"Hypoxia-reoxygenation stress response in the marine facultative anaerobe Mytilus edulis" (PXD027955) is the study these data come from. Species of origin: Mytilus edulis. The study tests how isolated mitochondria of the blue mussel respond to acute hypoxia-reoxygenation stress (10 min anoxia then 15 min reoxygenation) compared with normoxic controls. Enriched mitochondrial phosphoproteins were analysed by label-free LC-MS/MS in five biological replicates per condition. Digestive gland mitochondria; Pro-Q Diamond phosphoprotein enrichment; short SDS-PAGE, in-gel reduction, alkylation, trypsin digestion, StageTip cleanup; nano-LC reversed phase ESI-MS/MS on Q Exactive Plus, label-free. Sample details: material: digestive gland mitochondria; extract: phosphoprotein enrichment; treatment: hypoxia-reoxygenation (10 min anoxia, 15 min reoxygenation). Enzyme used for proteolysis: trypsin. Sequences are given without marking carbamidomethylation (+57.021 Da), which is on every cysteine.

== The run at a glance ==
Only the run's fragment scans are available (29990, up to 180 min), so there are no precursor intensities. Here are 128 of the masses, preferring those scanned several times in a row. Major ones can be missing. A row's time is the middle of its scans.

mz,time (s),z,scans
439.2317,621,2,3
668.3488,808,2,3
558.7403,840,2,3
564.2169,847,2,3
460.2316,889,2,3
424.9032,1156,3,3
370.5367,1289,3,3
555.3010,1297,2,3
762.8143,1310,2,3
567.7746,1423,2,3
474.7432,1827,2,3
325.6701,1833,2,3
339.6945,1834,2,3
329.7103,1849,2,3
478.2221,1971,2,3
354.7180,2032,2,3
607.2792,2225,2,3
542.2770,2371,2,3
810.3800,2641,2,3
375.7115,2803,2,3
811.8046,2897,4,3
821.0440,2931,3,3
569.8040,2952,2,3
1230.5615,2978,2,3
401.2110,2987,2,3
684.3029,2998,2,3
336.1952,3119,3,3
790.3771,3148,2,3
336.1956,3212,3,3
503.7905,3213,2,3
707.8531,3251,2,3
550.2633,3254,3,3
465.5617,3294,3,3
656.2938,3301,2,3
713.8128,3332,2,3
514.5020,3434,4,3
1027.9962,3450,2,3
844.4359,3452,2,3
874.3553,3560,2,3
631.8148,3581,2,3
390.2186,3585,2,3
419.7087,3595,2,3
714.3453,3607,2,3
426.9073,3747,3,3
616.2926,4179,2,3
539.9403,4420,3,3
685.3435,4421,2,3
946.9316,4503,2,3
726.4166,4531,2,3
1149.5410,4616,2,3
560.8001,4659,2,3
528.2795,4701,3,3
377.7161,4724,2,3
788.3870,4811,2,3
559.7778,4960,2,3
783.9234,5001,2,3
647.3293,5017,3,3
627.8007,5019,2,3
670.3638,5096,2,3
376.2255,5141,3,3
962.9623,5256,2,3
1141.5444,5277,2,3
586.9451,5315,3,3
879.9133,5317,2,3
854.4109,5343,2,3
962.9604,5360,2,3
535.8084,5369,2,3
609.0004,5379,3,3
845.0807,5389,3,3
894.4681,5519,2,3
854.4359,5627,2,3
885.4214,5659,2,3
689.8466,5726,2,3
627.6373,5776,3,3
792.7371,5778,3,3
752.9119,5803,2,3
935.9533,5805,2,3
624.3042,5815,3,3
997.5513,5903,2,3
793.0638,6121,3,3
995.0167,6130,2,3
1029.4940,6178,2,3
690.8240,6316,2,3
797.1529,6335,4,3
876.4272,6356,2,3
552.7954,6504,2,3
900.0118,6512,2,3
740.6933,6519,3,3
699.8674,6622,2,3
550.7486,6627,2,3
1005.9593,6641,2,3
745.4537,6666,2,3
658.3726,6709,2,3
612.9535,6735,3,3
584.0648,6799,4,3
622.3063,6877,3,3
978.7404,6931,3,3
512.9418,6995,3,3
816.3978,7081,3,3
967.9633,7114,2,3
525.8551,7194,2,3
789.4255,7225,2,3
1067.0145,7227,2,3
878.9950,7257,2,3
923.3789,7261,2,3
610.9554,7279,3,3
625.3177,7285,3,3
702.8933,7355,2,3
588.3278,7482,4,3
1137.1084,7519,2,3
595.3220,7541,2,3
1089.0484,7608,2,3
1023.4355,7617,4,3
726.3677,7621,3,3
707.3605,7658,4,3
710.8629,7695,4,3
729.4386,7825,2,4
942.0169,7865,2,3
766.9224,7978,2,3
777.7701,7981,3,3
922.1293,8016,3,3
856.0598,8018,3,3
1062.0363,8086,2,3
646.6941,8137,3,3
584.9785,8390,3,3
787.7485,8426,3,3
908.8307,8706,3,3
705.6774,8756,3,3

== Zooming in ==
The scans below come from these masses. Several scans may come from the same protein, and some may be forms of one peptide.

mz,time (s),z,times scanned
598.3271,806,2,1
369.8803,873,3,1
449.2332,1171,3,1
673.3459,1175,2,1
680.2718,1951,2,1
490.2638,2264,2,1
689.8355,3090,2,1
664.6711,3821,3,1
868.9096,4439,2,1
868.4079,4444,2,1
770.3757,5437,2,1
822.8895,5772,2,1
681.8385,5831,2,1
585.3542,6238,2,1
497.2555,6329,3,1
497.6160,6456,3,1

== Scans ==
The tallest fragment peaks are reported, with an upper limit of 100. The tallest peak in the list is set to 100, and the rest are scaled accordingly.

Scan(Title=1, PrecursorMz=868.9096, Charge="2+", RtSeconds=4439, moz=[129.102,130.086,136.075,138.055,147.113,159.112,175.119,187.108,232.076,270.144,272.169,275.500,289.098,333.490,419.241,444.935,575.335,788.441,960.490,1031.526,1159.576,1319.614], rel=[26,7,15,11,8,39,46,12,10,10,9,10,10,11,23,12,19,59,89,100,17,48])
Match: SVTECQAGDNVGVLMR with an M+1 precursor, probability 0.99
Ions assigned:
ion	m/z
y1	175.12
y3	419.24
y5	575.34
y7	788.44
y9	960.49
y10	1031.53
y11	1159.58
y12	1319.61
b2	187.11
b3-H2O	270.14
a2	159.11
int CQ	289.10

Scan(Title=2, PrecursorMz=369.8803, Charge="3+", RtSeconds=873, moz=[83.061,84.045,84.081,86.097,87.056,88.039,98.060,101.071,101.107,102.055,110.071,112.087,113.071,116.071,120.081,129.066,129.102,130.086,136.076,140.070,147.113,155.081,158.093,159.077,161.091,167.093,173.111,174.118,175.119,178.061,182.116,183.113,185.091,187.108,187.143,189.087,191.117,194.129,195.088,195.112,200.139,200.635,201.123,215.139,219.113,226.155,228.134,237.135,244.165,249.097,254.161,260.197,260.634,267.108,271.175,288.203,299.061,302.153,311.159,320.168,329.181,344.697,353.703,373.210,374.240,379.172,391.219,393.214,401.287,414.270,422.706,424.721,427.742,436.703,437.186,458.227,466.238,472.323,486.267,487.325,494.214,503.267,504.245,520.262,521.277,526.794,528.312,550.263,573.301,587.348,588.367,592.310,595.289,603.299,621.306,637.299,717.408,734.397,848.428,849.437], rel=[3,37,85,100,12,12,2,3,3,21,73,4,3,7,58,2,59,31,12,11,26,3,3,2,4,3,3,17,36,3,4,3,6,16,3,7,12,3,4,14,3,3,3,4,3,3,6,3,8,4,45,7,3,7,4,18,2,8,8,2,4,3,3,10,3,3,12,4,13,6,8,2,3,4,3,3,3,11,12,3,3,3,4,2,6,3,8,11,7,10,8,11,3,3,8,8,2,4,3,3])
Match: RPHETLNLK, probability 0.99
Ions assigned:
ion	m/z
y1	147.11
y2	260.20
y3	374.24
y4	487.33
y4^2+	244.17
y5	588.37
y6	717.41
y7^2+	427.74
b2	254.16
b3	391.22
b4	520.26
b4^2+	260.63
b5	621.31
b5^2+	311.16
b6	734.40
b7	848.43
b7^2+	424.72
y1-H2O	129.10
y1-NH3	130.09
b2-NH3	237.14
b3-H2O	373.21
b3-H2O^2+	187.11
b5-H2O	603.30
b5-H2O^2+	302.15
int TLN	329.18
int ETLN	458.23
immonium E-H2O	84.05
immonium K-NH3	84.08
immonium L/I	86.10
immonium N	87.06
immonium K	101.11
immonium E	102.06
immonium H	110.07
immonium R-NH3	112.09

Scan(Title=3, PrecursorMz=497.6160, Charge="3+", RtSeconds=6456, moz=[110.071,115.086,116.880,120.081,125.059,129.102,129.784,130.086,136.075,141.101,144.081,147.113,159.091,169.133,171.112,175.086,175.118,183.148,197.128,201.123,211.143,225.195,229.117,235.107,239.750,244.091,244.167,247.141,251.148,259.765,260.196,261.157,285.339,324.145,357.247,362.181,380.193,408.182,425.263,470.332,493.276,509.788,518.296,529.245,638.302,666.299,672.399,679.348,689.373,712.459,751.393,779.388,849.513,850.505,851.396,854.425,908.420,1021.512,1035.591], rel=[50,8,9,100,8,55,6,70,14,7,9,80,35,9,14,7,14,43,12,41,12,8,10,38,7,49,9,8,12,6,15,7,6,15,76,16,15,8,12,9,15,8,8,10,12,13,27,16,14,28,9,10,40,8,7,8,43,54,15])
Match: no peptide assigned

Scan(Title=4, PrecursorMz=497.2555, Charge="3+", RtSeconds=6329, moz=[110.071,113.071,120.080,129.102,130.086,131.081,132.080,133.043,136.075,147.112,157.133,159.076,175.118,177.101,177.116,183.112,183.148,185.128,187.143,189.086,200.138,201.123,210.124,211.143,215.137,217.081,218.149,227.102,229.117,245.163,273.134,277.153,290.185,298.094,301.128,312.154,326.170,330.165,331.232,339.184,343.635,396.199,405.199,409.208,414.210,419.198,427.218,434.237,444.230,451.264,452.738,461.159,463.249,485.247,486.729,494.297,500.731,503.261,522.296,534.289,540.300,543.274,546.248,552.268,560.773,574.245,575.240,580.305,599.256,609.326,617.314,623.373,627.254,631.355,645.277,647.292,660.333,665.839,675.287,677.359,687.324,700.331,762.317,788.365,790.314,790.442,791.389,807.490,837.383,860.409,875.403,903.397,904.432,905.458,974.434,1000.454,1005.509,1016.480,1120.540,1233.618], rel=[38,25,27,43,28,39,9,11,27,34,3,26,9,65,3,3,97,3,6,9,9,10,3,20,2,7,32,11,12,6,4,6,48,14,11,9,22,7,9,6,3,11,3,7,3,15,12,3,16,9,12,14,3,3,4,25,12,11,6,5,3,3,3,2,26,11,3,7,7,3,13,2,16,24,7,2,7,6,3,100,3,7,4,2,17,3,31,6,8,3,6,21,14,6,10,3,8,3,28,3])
Match: none found

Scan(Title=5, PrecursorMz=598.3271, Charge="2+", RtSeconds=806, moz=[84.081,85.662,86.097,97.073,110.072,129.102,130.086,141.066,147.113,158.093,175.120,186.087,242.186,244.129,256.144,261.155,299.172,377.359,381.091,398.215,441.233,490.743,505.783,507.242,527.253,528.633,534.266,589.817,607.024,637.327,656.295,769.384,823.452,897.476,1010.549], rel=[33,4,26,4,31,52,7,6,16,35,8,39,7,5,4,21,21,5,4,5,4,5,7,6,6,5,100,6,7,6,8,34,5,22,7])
Match: NALKIEEHNK, probability 0.99
Ions assigned:
ion	m/z
y1	147.11
y2	261.16
y3	398.22
y4	527.25
y5	656.30
y6	769.38
y7	897.48
y8	1010.55
y8^2+	505.78
b2	186.09
b3	299.17
y1-H2O	129.10
y1-NH3	130.09
y2-NH3	244.13
a2	158.09
p-NH3^2+	589.82
int LK	242.19
immonium K-NH3	84.08
immonium L/I	86.10
immonium H	110.07

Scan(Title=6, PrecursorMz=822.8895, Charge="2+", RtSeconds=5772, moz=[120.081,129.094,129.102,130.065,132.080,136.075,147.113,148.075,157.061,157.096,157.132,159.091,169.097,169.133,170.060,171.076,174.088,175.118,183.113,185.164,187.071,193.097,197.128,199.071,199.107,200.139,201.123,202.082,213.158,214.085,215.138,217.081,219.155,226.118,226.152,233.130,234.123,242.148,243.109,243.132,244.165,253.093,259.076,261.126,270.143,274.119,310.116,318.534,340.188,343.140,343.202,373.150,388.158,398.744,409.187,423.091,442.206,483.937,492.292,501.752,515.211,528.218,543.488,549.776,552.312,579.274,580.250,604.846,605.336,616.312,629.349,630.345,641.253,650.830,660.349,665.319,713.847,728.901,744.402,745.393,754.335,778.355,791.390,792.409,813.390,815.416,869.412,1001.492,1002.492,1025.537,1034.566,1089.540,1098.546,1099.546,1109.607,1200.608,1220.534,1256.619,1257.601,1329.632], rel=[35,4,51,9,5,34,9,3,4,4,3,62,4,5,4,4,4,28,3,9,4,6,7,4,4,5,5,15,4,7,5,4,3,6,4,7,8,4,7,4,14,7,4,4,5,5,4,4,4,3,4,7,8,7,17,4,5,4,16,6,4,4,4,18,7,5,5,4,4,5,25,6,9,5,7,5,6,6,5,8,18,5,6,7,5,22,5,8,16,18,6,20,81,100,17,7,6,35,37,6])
Match: NSWGTPWGEHGFLR with an M+1 precursor, probability 0.99
Ions assigned:
ion	m/z
y1	175.12
y4	492.29
y5	629.35
y7	815.42
y8	1001.49
y9	1098.55
y9^2+	549.78
y11	1256.62
b2	202.08
b3	388.16
b5-H2O	528.22
a2	174.09
p-H2O^2+	813.39
int WGE	373.15
int WGTP	442.21
immonium F	120.08
immonium W	159.09
y8 isotope	1002.49
y9 isotope	1099.55

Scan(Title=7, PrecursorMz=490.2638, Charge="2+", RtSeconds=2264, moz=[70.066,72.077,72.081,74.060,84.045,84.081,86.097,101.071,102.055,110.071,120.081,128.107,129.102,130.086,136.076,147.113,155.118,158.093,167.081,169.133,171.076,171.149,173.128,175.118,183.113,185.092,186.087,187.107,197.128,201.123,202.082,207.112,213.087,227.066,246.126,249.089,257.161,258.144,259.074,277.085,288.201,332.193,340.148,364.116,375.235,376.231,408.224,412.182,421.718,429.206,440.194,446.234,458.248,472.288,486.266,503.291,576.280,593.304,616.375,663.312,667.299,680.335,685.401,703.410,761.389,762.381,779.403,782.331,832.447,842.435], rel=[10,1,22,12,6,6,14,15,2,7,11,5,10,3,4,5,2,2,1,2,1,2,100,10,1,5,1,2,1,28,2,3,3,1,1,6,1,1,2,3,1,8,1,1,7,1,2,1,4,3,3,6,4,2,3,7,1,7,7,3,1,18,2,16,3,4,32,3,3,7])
Match: TVVSFNGQK, probability 0.99
Ions assigned:
ion	m/z
y1	147.11
y3	332.19
y4	446.23
y5	593.30
y6	680.34
y7	779.40
b2	201.12
y1-H2O	129.10
y1-NH3	130.09
y2-H2O	257.16
y2-NH3	258.14
y4-NH3	429.21
y5-NH3	576.28
y6-NH3	663.31
y7-H2O	761.39
y7-NH3	762.38
b2-H2O	183.11
a1	74.06
a2	173.13
int GQ-CO	158.09
int GQ	186.09
int VS	187.11
immonium V	72.08
immonium Q-NH3	84.05
immonium K-NH3	84.08
immonium Q	101.07
immonium F	120.08

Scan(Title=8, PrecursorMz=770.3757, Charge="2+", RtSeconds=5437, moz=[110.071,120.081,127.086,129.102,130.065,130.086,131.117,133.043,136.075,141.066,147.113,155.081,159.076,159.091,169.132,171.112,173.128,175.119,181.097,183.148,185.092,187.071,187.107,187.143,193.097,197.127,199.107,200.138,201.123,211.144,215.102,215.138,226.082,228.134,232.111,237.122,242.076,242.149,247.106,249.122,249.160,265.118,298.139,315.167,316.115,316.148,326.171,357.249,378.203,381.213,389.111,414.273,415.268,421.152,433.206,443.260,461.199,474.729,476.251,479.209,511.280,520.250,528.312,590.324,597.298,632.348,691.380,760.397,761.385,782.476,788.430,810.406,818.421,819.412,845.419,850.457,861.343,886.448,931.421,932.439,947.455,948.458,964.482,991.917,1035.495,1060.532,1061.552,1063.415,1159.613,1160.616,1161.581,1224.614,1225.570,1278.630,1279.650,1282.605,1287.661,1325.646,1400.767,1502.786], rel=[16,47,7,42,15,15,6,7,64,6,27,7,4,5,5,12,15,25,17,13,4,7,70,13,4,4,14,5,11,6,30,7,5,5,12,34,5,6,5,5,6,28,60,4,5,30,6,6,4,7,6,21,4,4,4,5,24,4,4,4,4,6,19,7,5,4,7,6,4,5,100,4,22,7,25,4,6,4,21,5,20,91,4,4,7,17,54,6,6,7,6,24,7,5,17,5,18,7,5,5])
Match: DVTYLCPYNGPIK, probability 0.90
Ions assigned:
ion	m/z
y1	147.11
y3	357.25
y4	414.27
y5	528.31
y6	691.38
y7	788.43
y8	948.46
y8^2+	474.73
y9	1061.55
y10	1224.61
y11	1325.65
b2	215.10
b3	316.15
b4	479.21
y1-H2O	129.10
y1-NH3	130.09
y5-NH3	511.28
y8-NH3	931.42
b3-H2O	298.14
b4-H2O	461.20
a2	187.11
p-H2O^2+	761.39
int GP-CO	127.09
int GP	155.08
int VT-CO	173.13
int PI-CO	183.15
int VT	201.12
int PI	211.14
int TY-CO	237.12
int TY-H2O	247.11
int TY	265.12
int TYL	378.20
int CPY	421.15
immonium C(cam)	133.04
immonium Y	136.08

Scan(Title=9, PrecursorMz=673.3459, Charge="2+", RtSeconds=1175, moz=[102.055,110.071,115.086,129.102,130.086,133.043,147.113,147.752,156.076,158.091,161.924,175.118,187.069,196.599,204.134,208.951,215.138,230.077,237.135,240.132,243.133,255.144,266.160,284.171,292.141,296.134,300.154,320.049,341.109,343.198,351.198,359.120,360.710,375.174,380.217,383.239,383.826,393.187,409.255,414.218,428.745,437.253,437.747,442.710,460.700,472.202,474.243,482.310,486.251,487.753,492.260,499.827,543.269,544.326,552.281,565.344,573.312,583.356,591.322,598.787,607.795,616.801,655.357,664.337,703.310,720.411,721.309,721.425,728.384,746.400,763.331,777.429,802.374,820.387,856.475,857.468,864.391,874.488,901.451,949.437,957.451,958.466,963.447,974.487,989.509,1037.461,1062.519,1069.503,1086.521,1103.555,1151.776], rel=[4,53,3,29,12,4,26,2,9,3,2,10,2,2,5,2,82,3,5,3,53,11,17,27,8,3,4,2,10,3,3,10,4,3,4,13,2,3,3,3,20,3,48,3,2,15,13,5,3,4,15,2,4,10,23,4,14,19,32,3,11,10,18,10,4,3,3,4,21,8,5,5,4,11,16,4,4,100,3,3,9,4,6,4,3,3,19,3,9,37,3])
Match: LEGGDPGHTVVHK, probability 0.99
Ions assigned:
ion	m/z
y1	147.11
y2	284.17
y3	383.24
y4	482.31
y5	583.36
y6	720.41
y6^2+	360.71
y7	777.43
y8	874.49
y8^2+	437.75
y9	989.51
y11	1103.56
y11^2+	552.28
y12^2+	616.80
b2	243.13
b3	300.15
b5	472.20
b8	763.33
b9	864.39
b10	963.45
b11	1062.52
y1-H2O	129.10
y1-NH3	130.09
y2-H2O	266.16
y5-H2O	565.34
y7-H2O^2+	380.22
y8-H2O	856.48
y8-NH3	857.47
y8-H2O^2+	428.75
y9-H2O^2+	486.25
y11-NH3	1086.52
y11-H2O^2+	543.27
y12-H2O^2+	607.80
a2	215.14
p-H2O^2+	664.34
int EG	187.07
int GGD	230.08
int VH	237.14
int PGH	292.14
int GHT	296.13
int EGGD	359.12
int PGHT	393.19
int HTVV	437.25
int PGHTVV	591.32
immonium E	102.06
immonium H	110.07

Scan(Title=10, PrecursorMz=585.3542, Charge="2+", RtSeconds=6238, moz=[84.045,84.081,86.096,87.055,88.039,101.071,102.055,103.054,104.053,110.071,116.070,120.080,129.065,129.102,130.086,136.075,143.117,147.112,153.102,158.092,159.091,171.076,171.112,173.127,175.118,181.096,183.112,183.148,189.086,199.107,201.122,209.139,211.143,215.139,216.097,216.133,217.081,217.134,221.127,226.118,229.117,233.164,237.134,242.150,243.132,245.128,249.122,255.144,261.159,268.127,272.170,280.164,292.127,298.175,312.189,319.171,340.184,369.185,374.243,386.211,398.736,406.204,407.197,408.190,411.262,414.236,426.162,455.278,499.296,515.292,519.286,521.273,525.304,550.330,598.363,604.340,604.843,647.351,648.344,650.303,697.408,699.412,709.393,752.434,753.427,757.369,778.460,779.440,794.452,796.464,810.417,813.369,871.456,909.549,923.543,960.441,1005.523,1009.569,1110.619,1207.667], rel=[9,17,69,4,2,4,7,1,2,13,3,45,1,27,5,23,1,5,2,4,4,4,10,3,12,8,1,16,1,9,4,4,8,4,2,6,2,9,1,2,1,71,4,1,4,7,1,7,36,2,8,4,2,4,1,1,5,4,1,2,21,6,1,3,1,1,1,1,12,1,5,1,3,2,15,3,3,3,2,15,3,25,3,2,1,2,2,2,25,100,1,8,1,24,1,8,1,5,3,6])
Match: FILPTVLNPR, probability 0.99
Ions assigned:
ion	m/z
y1	175.12
y2	272.17
y3	386.21
y4	499.30
y5	598.36
y6	699.41
y7	796.46
y7^2+	398.74
y8	909.55
y8^2+	455.28
b2	261.16
b3	374.24
y1-NH3	158.09
y2-NH3	255.14
y3-NH3	369.19
y7-H2O	778.46
y7-NH3	779.44
a2	233.16
int PT-CO	171.11
int TV-CO	173.13
int PT-H2O	181.10
int TV-H2O	183.11
int LP-CO	183.15
int PT	199.11
int TV	201.12
int LP	211.14
int PTV-H2O	280.16
int PTV	298.18
int LPT	312.19
int LPTV	411.26
int PTVLN	525.30
immonium L/I	86.10
immonium N	87.06
immonium F	120.08

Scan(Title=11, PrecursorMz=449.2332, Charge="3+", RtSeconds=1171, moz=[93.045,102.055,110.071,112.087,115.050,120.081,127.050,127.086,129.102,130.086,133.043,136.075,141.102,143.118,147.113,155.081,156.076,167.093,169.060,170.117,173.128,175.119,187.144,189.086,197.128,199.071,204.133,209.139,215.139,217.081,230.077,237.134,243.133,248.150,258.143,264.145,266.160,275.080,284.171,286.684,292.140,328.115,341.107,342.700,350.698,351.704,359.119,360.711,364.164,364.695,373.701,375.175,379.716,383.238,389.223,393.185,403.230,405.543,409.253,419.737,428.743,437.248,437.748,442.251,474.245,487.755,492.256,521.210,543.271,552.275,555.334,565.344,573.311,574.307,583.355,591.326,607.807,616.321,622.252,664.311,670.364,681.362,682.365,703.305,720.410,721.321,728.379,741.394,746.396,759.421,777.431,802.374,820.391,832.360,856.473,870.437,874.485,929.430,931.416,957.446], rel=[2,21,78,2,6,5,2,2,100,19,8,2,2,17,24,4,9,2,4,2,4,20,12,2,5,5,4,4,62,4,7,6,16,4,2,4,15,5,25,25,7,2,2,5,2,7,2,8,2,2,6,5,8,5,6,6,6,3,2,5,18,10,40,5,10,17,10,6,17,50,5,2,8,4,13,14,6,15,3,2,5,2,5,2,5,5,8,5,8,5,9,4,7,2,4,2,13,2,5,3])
Same neutral mass as scan 9, at another charge and at about the same time. Recurring here: that scan's y3, y5, y6, y6^2+, y7, y8, y8^2+ and y11^2+.
Match: LEGGDPGHTVVHK, probability 0.99
Ions assigned:
ion	m/z
y1	147.11
y2	284.17
y3	383.24
y5	583.36
y6	720.41
y6^2+	360.71
y7	777.43
y7^2+	389.22
y8	874.49
y8^2+	437.75
y11^2+	552.28
b2	243.13
y1-H2O	129.10
y1-NH3	130.09
y2-H2O	266.16
y5-H2O	565.34
y6-H2O^2+	351.70
y7-H2O	759.42
y8-H2O	856.47
y8-H2O^2+	428.74
y11-H2O^2+	543.27
a2	215.14
int GG	115.05
int PG-CO	127.09
int PG	155.08
int VH-CO	209.14
int GGD	230.08
int VH	237.13
int PGH	292.14
int EGGD	359.12
int PGHT	393.19
int HTVV	437.25
int PGHTV	492.26
int PGHTVV	591.33
immonium E	102.06
immonium H	110.07

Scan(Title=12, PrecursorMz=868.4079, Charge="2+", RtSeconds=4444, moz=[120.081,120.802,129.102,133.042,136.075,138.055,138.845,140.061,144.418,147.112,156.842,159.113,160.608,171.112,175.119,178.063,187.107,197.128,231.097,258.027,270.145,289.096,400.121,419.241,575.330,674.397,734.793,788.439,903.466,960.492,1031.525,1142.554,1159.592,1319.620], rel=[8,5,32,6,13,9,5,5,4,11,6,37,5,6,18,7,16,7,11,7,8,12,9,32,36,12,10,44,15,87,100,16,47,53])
Match: SVTECQAGDNVGVLMR, probability 0.99
Ions assigned:
ion	m/z
y1	175.12
y3	419.24
y5	575.33
y6	674.40
y7	788.44
y8	903.47
y9	960.49
y10	1031.53
y11	1159.59
y12	1319.62
b2	187.11
y11-NH3	1142.55
b3-H2O	270.15
a2	159.11
int TE	231.10
int CQ	289.10
immonium C(cam)	133.04

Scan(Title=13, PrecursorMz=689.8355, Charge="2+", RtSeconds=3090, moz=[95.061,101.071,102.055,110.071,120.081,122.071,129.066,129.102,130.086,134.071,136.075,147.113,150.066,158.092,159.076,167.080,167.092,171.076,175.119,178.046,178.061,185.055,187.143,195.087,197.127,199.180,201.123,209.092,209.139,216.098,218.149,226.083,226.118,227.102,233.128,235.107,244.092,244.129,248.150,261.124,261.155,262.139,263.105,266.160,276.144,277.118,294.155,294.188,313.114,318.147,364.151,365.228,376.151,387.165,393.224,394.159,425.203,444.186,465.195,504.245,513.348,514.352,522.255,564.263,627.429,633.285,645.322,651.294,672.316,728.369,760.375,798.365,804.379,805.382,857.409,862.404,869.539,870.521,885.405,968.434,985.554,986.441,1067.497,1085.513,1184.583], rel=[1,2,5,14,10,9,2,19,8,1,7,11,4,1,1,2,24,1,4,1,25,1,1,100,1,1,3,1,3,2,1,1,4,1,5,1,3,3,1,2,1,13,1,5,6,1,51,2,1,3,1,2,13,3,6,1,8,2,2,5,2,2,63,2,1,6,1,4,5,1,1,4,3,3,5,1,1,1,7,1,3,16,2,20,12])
Match: GHVVTSFEPYDK, probability 0.99
Ions assigned:
ion	m/z
y1	147.11
y2	262.14
y3	425.20
y4	522.26
y5	651.29
y6	798.37
y7	885.41
y8	986.44
y9	1085.51
y10	1184.58
b2	195.09
b3	294.16
b4	393.22
b7	728.37
b8	857.41
y1-H2O	129.10
y1-NH3	130.09
y2-H2O	244.13
y4-H2O	504.25
y5-H2O	633.29
y8-H2O	968.43
y9-H2O	1067.50
b3-H2O	276.14
a2	167.09
a3	266.16
a4	365.23
int VT	201.12
int EP-H2O	209.09
int EP	227.10
int PY-CO	233.13
int SF	235.11
int PY	261.12
int FE	277.12
int SFE	364.15
int PYD	376.15
int TSFE	465.20
immonium E	102.06
immonium H	110.07
immonium F	120.08
immonium Y	136.08

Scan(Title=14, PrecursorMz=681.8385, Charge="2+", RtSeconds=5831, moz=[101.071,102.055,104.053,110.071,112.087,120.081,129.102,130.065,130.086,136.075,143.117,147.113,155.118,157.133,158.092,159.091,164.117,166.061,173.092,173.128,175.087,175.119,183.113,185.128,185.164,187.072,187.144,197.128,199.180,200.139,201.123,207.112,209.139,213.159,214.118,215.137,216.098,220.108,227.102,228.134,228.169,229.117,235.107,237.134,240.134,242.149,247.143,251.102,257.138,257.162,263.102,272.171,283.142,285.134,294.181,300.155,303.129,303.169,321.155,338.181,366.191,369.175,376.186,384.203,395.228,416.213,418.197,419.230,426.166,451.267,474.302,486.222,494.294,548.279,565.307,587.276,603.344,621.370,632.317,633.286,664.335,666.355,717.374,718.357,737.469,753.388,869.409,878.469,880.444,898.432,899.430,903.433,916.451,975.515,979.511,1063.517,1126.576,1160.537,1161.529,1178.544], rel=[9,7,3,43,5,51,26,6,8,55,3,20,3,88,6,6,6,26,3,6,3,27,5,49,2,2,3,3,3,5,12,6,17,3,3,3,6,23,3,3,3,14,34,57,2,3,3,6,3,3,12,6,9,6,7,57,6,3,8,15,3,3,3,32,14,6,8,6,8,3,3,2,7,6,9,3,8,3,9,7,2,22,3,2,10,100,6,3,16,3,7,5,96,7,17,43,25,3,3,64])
Match: ALDFYSTNLYR, probability 0.99
Ions assigned:
ion	m/z
y1	175.12
y2	338.18
y3	451.27
y4	565.31
y5	666.36
y6	753.39
y7	916.45
y8	1063.52
y9	1178.54
b2	185.13
b3	300.16
y1-NH3	158.09
y2-NH3	321.16
y4-NH3	548.28
y7-H2O	898.43
y7-NH3	899.43
y9-H2O	1160.54
y9-NH3	1161.53
a2	157.13
int NL-CO	200.14
int LD-CO	201.12
int TN	216.10
int NL	228.13
int LD	229.12
int DF-CO	235.11
int YS	251.10
int DF	263.10
int STN	303.13
int LDF	376.19
int STNL	416.21
int DFY	426.17
immonium R-NH3	112.09
immonium F	120.08
immonium Y	136.08

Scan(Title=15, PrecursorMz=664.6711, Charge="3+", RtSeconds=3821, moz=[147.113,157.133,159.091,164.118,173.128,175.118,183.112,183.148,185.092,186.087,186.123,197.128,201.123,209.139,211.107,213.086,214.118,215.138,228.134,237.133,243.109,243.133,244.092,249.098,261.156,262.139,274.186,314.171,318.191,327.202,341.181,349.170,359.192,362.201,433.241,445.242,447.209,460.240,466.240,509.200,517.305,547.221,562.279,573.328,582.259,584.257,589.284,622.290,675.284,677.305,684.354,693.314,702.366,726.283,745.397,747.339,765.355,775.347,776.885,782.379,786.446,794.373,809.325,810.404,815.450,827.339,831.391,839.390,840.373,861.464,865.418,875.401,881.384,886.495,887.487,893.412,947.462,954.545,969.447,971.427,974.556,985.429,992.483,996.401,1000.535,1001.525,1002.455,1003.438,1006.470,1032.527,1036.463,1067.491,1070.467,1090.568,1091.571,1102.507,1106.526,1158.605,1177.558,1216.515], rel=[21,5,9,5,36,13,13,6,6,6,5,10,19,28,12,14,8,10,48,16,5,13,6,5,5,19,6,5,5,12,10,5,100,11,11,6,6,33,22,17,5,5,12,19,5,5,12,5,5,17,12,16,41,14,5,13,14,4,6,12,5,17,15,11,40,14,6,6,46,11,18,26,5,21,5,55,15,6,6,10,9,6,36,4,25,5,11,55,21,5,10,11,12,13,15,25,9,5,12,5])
Match: TVQHPDSQVNALEITPDK, probability 0.99
Ions assigned:
ion	m/z
y1	147.11
y2	262.14
y3	359.19
y4	460.24
y5	573.33
y6	702.37
y7	815.45
y8	886.50
y9	1000.54
b2	201.12
b4	466.24
b7	765.36
b8	893.41
b8^2+	447.21
b9	992.48
b10	1106.53
b11	1177.56
b11^2+	589.28
y3-H2O	341.18
y6-H2O	684.35
b2-H2O	183.11
b7-H2O	747.34
b8-H2O	875.40
a2	173.13
a8	865.42
int PD-CO	185.09
int NA	186.09
int VN-CO	186.12
int IT-H2O	197.13
int PD	213.09
int VN	214.12
int IT	215.14
int VQ	228.13
int LE	243.13
int ALE	314.17

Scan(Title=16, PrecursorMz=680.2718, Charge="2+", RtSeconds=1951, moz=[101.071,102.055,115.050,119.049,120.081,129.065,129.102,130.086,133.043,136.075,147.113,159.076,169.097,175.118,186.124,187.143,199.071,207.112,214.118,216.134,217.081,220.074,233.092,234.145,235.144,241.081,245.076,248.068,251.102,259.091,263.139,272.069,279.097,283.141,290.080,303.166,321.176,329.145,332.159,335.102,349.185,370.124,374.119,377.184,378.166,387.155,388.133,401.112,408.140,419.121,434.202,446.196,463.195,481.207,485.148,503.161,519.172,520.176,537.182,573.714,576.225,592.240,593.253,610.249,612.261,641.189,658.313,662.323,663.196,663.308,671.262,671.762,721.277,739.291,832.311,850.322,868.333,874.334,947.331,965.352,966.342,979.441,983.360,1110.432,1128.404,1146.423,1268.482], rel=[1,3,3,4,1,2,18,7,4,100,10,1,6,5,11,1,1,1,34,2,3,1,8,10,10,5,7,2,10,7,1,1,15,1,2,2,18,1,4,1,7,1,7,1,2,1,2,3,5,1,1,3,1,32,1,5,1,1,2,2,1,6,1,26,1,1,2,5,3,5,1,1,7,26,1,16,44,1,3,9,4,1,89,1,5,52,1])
Match: GGVYDEEECSSK, probability 0.99
Ions assigned:
ion	m/z
y1	147.11
y2	234.15
y3	321.18
y4	481.21
y5	610.25
y6	739.29
y7	868.33
y8	983.36
y9	1146.42
y9^2+	573.71
b2	115.05
b3	214.12
b4	377.18
y1-H2O	129.10
y1-NH3	130.09
y2-H2O	216.13
y3-H2O	303.17
y4-H2O	463.20
y5-H2O	592.24
y6-H2O	721.28
y7-H2O	850.32
y8-H2O	965.35
y8-NH3	966.34
y9-H2O	1128.40
a3	186.12
a4	349.19
p-H2O^2+	671.26
p-NH3^2+	671.76
int DE-CO	217.08
int CS-CO	220.07
int VY-CO	235.14
int EE-H2O	241.08
int DE	245.08
int CS	248.07
int YD-CO	251.10
int EE	259.09
int VY	263.14
int EC-H2O	272.07
int YD	279.10
int EC	290.08
int CSS	335.10
int EEE-H2O	370.12
int DEE	374.12
int VYD	378.17
int EEE	388.13
int EEC-H2O	401.11
int YDE	408.14
int EEC	419.12
int DEEE	503.16
int YDEE	537.18
immonium E	102.06
immonium C(cam)	133.04
immonium Y	136.08

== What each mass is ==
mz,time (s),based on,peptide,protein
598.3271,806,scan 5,NALKIEEHNK,CTSL (A0A8S3RUK0)
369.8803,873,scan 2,RPHETLNLK,a variant or close relative of cathepsin X (A0A8S3SN28)
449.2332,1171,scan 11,LEGGDPGHTVVHK,UspA domain-containing protein (A0A8S3TPE3)
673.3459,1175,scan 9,LEGGDPGHTVVHK,UspA domain-containing protein (A0A8S3TPE3)
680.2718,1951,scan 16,GGVYDEEECSSK,CTSL (A0A8S3RUK0)
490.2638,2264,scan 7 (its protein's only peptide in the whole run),TVVSFNGQK,ABCB1 (A0A8S3TU06) (rests on one peptide)
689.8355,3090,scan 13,GHVVTSFEPYDK,CTSL (A0A8S3RUK0)
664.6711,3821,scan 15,TVQHPDSQVNALEITPDK,cathepsin X (A0A8S3SN28)
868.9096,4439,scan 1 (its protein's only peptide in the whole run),SVTECQAGDNVGVLMR with an M+1 precursor,protein-synthesizing GTPase (A0A8S3R1R2) (rests on one peptide)
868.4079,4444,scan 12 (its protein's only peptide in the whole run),SVTECQAGDNVGVLMR,protein-synthesizing GTPase (A0A8S3R1R2) (rests on one peptide)
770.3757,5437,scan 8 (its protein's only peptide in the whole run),DVTYLCPYNGPIK,MTMR1_2 (A0A8S3QBN6) (rests on one peptide)
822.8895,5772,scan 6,NSWGTPWGEHGFLR with an M+1 precursor,cathepsin X (A0A8S3SN28)
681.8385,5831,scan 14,ALDFYSTNLYR,UspA domain-containing protein (A0A8S3TPE3)
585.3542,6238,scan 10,FILPTVLNPR,von Willebrand factor A domain-containing protein 5A (A0A8S3VFU5)
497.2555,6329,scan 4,no label,-
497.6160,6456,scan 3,no label,-

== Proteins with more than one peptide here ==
- Scans 2, 6 and 15: 3 peptides of cathepsin X (MEDL_31934, A0A8S3SN28) or of its close relatives.
- Scans 5, 13 and 16: 3 peptides of CTSL (MEDL_26167, A0A8S3RUK0). These scans cover residues 8-19, 48-57 and 222-233 of its 285 residues.
- Scans 9, 11 and 14: 2 peptides of UspA domain-containing protein (MEDL_44993, A0A8S3TPE3). These scans cover residues 21-31 and 96-108 of its 152 residues.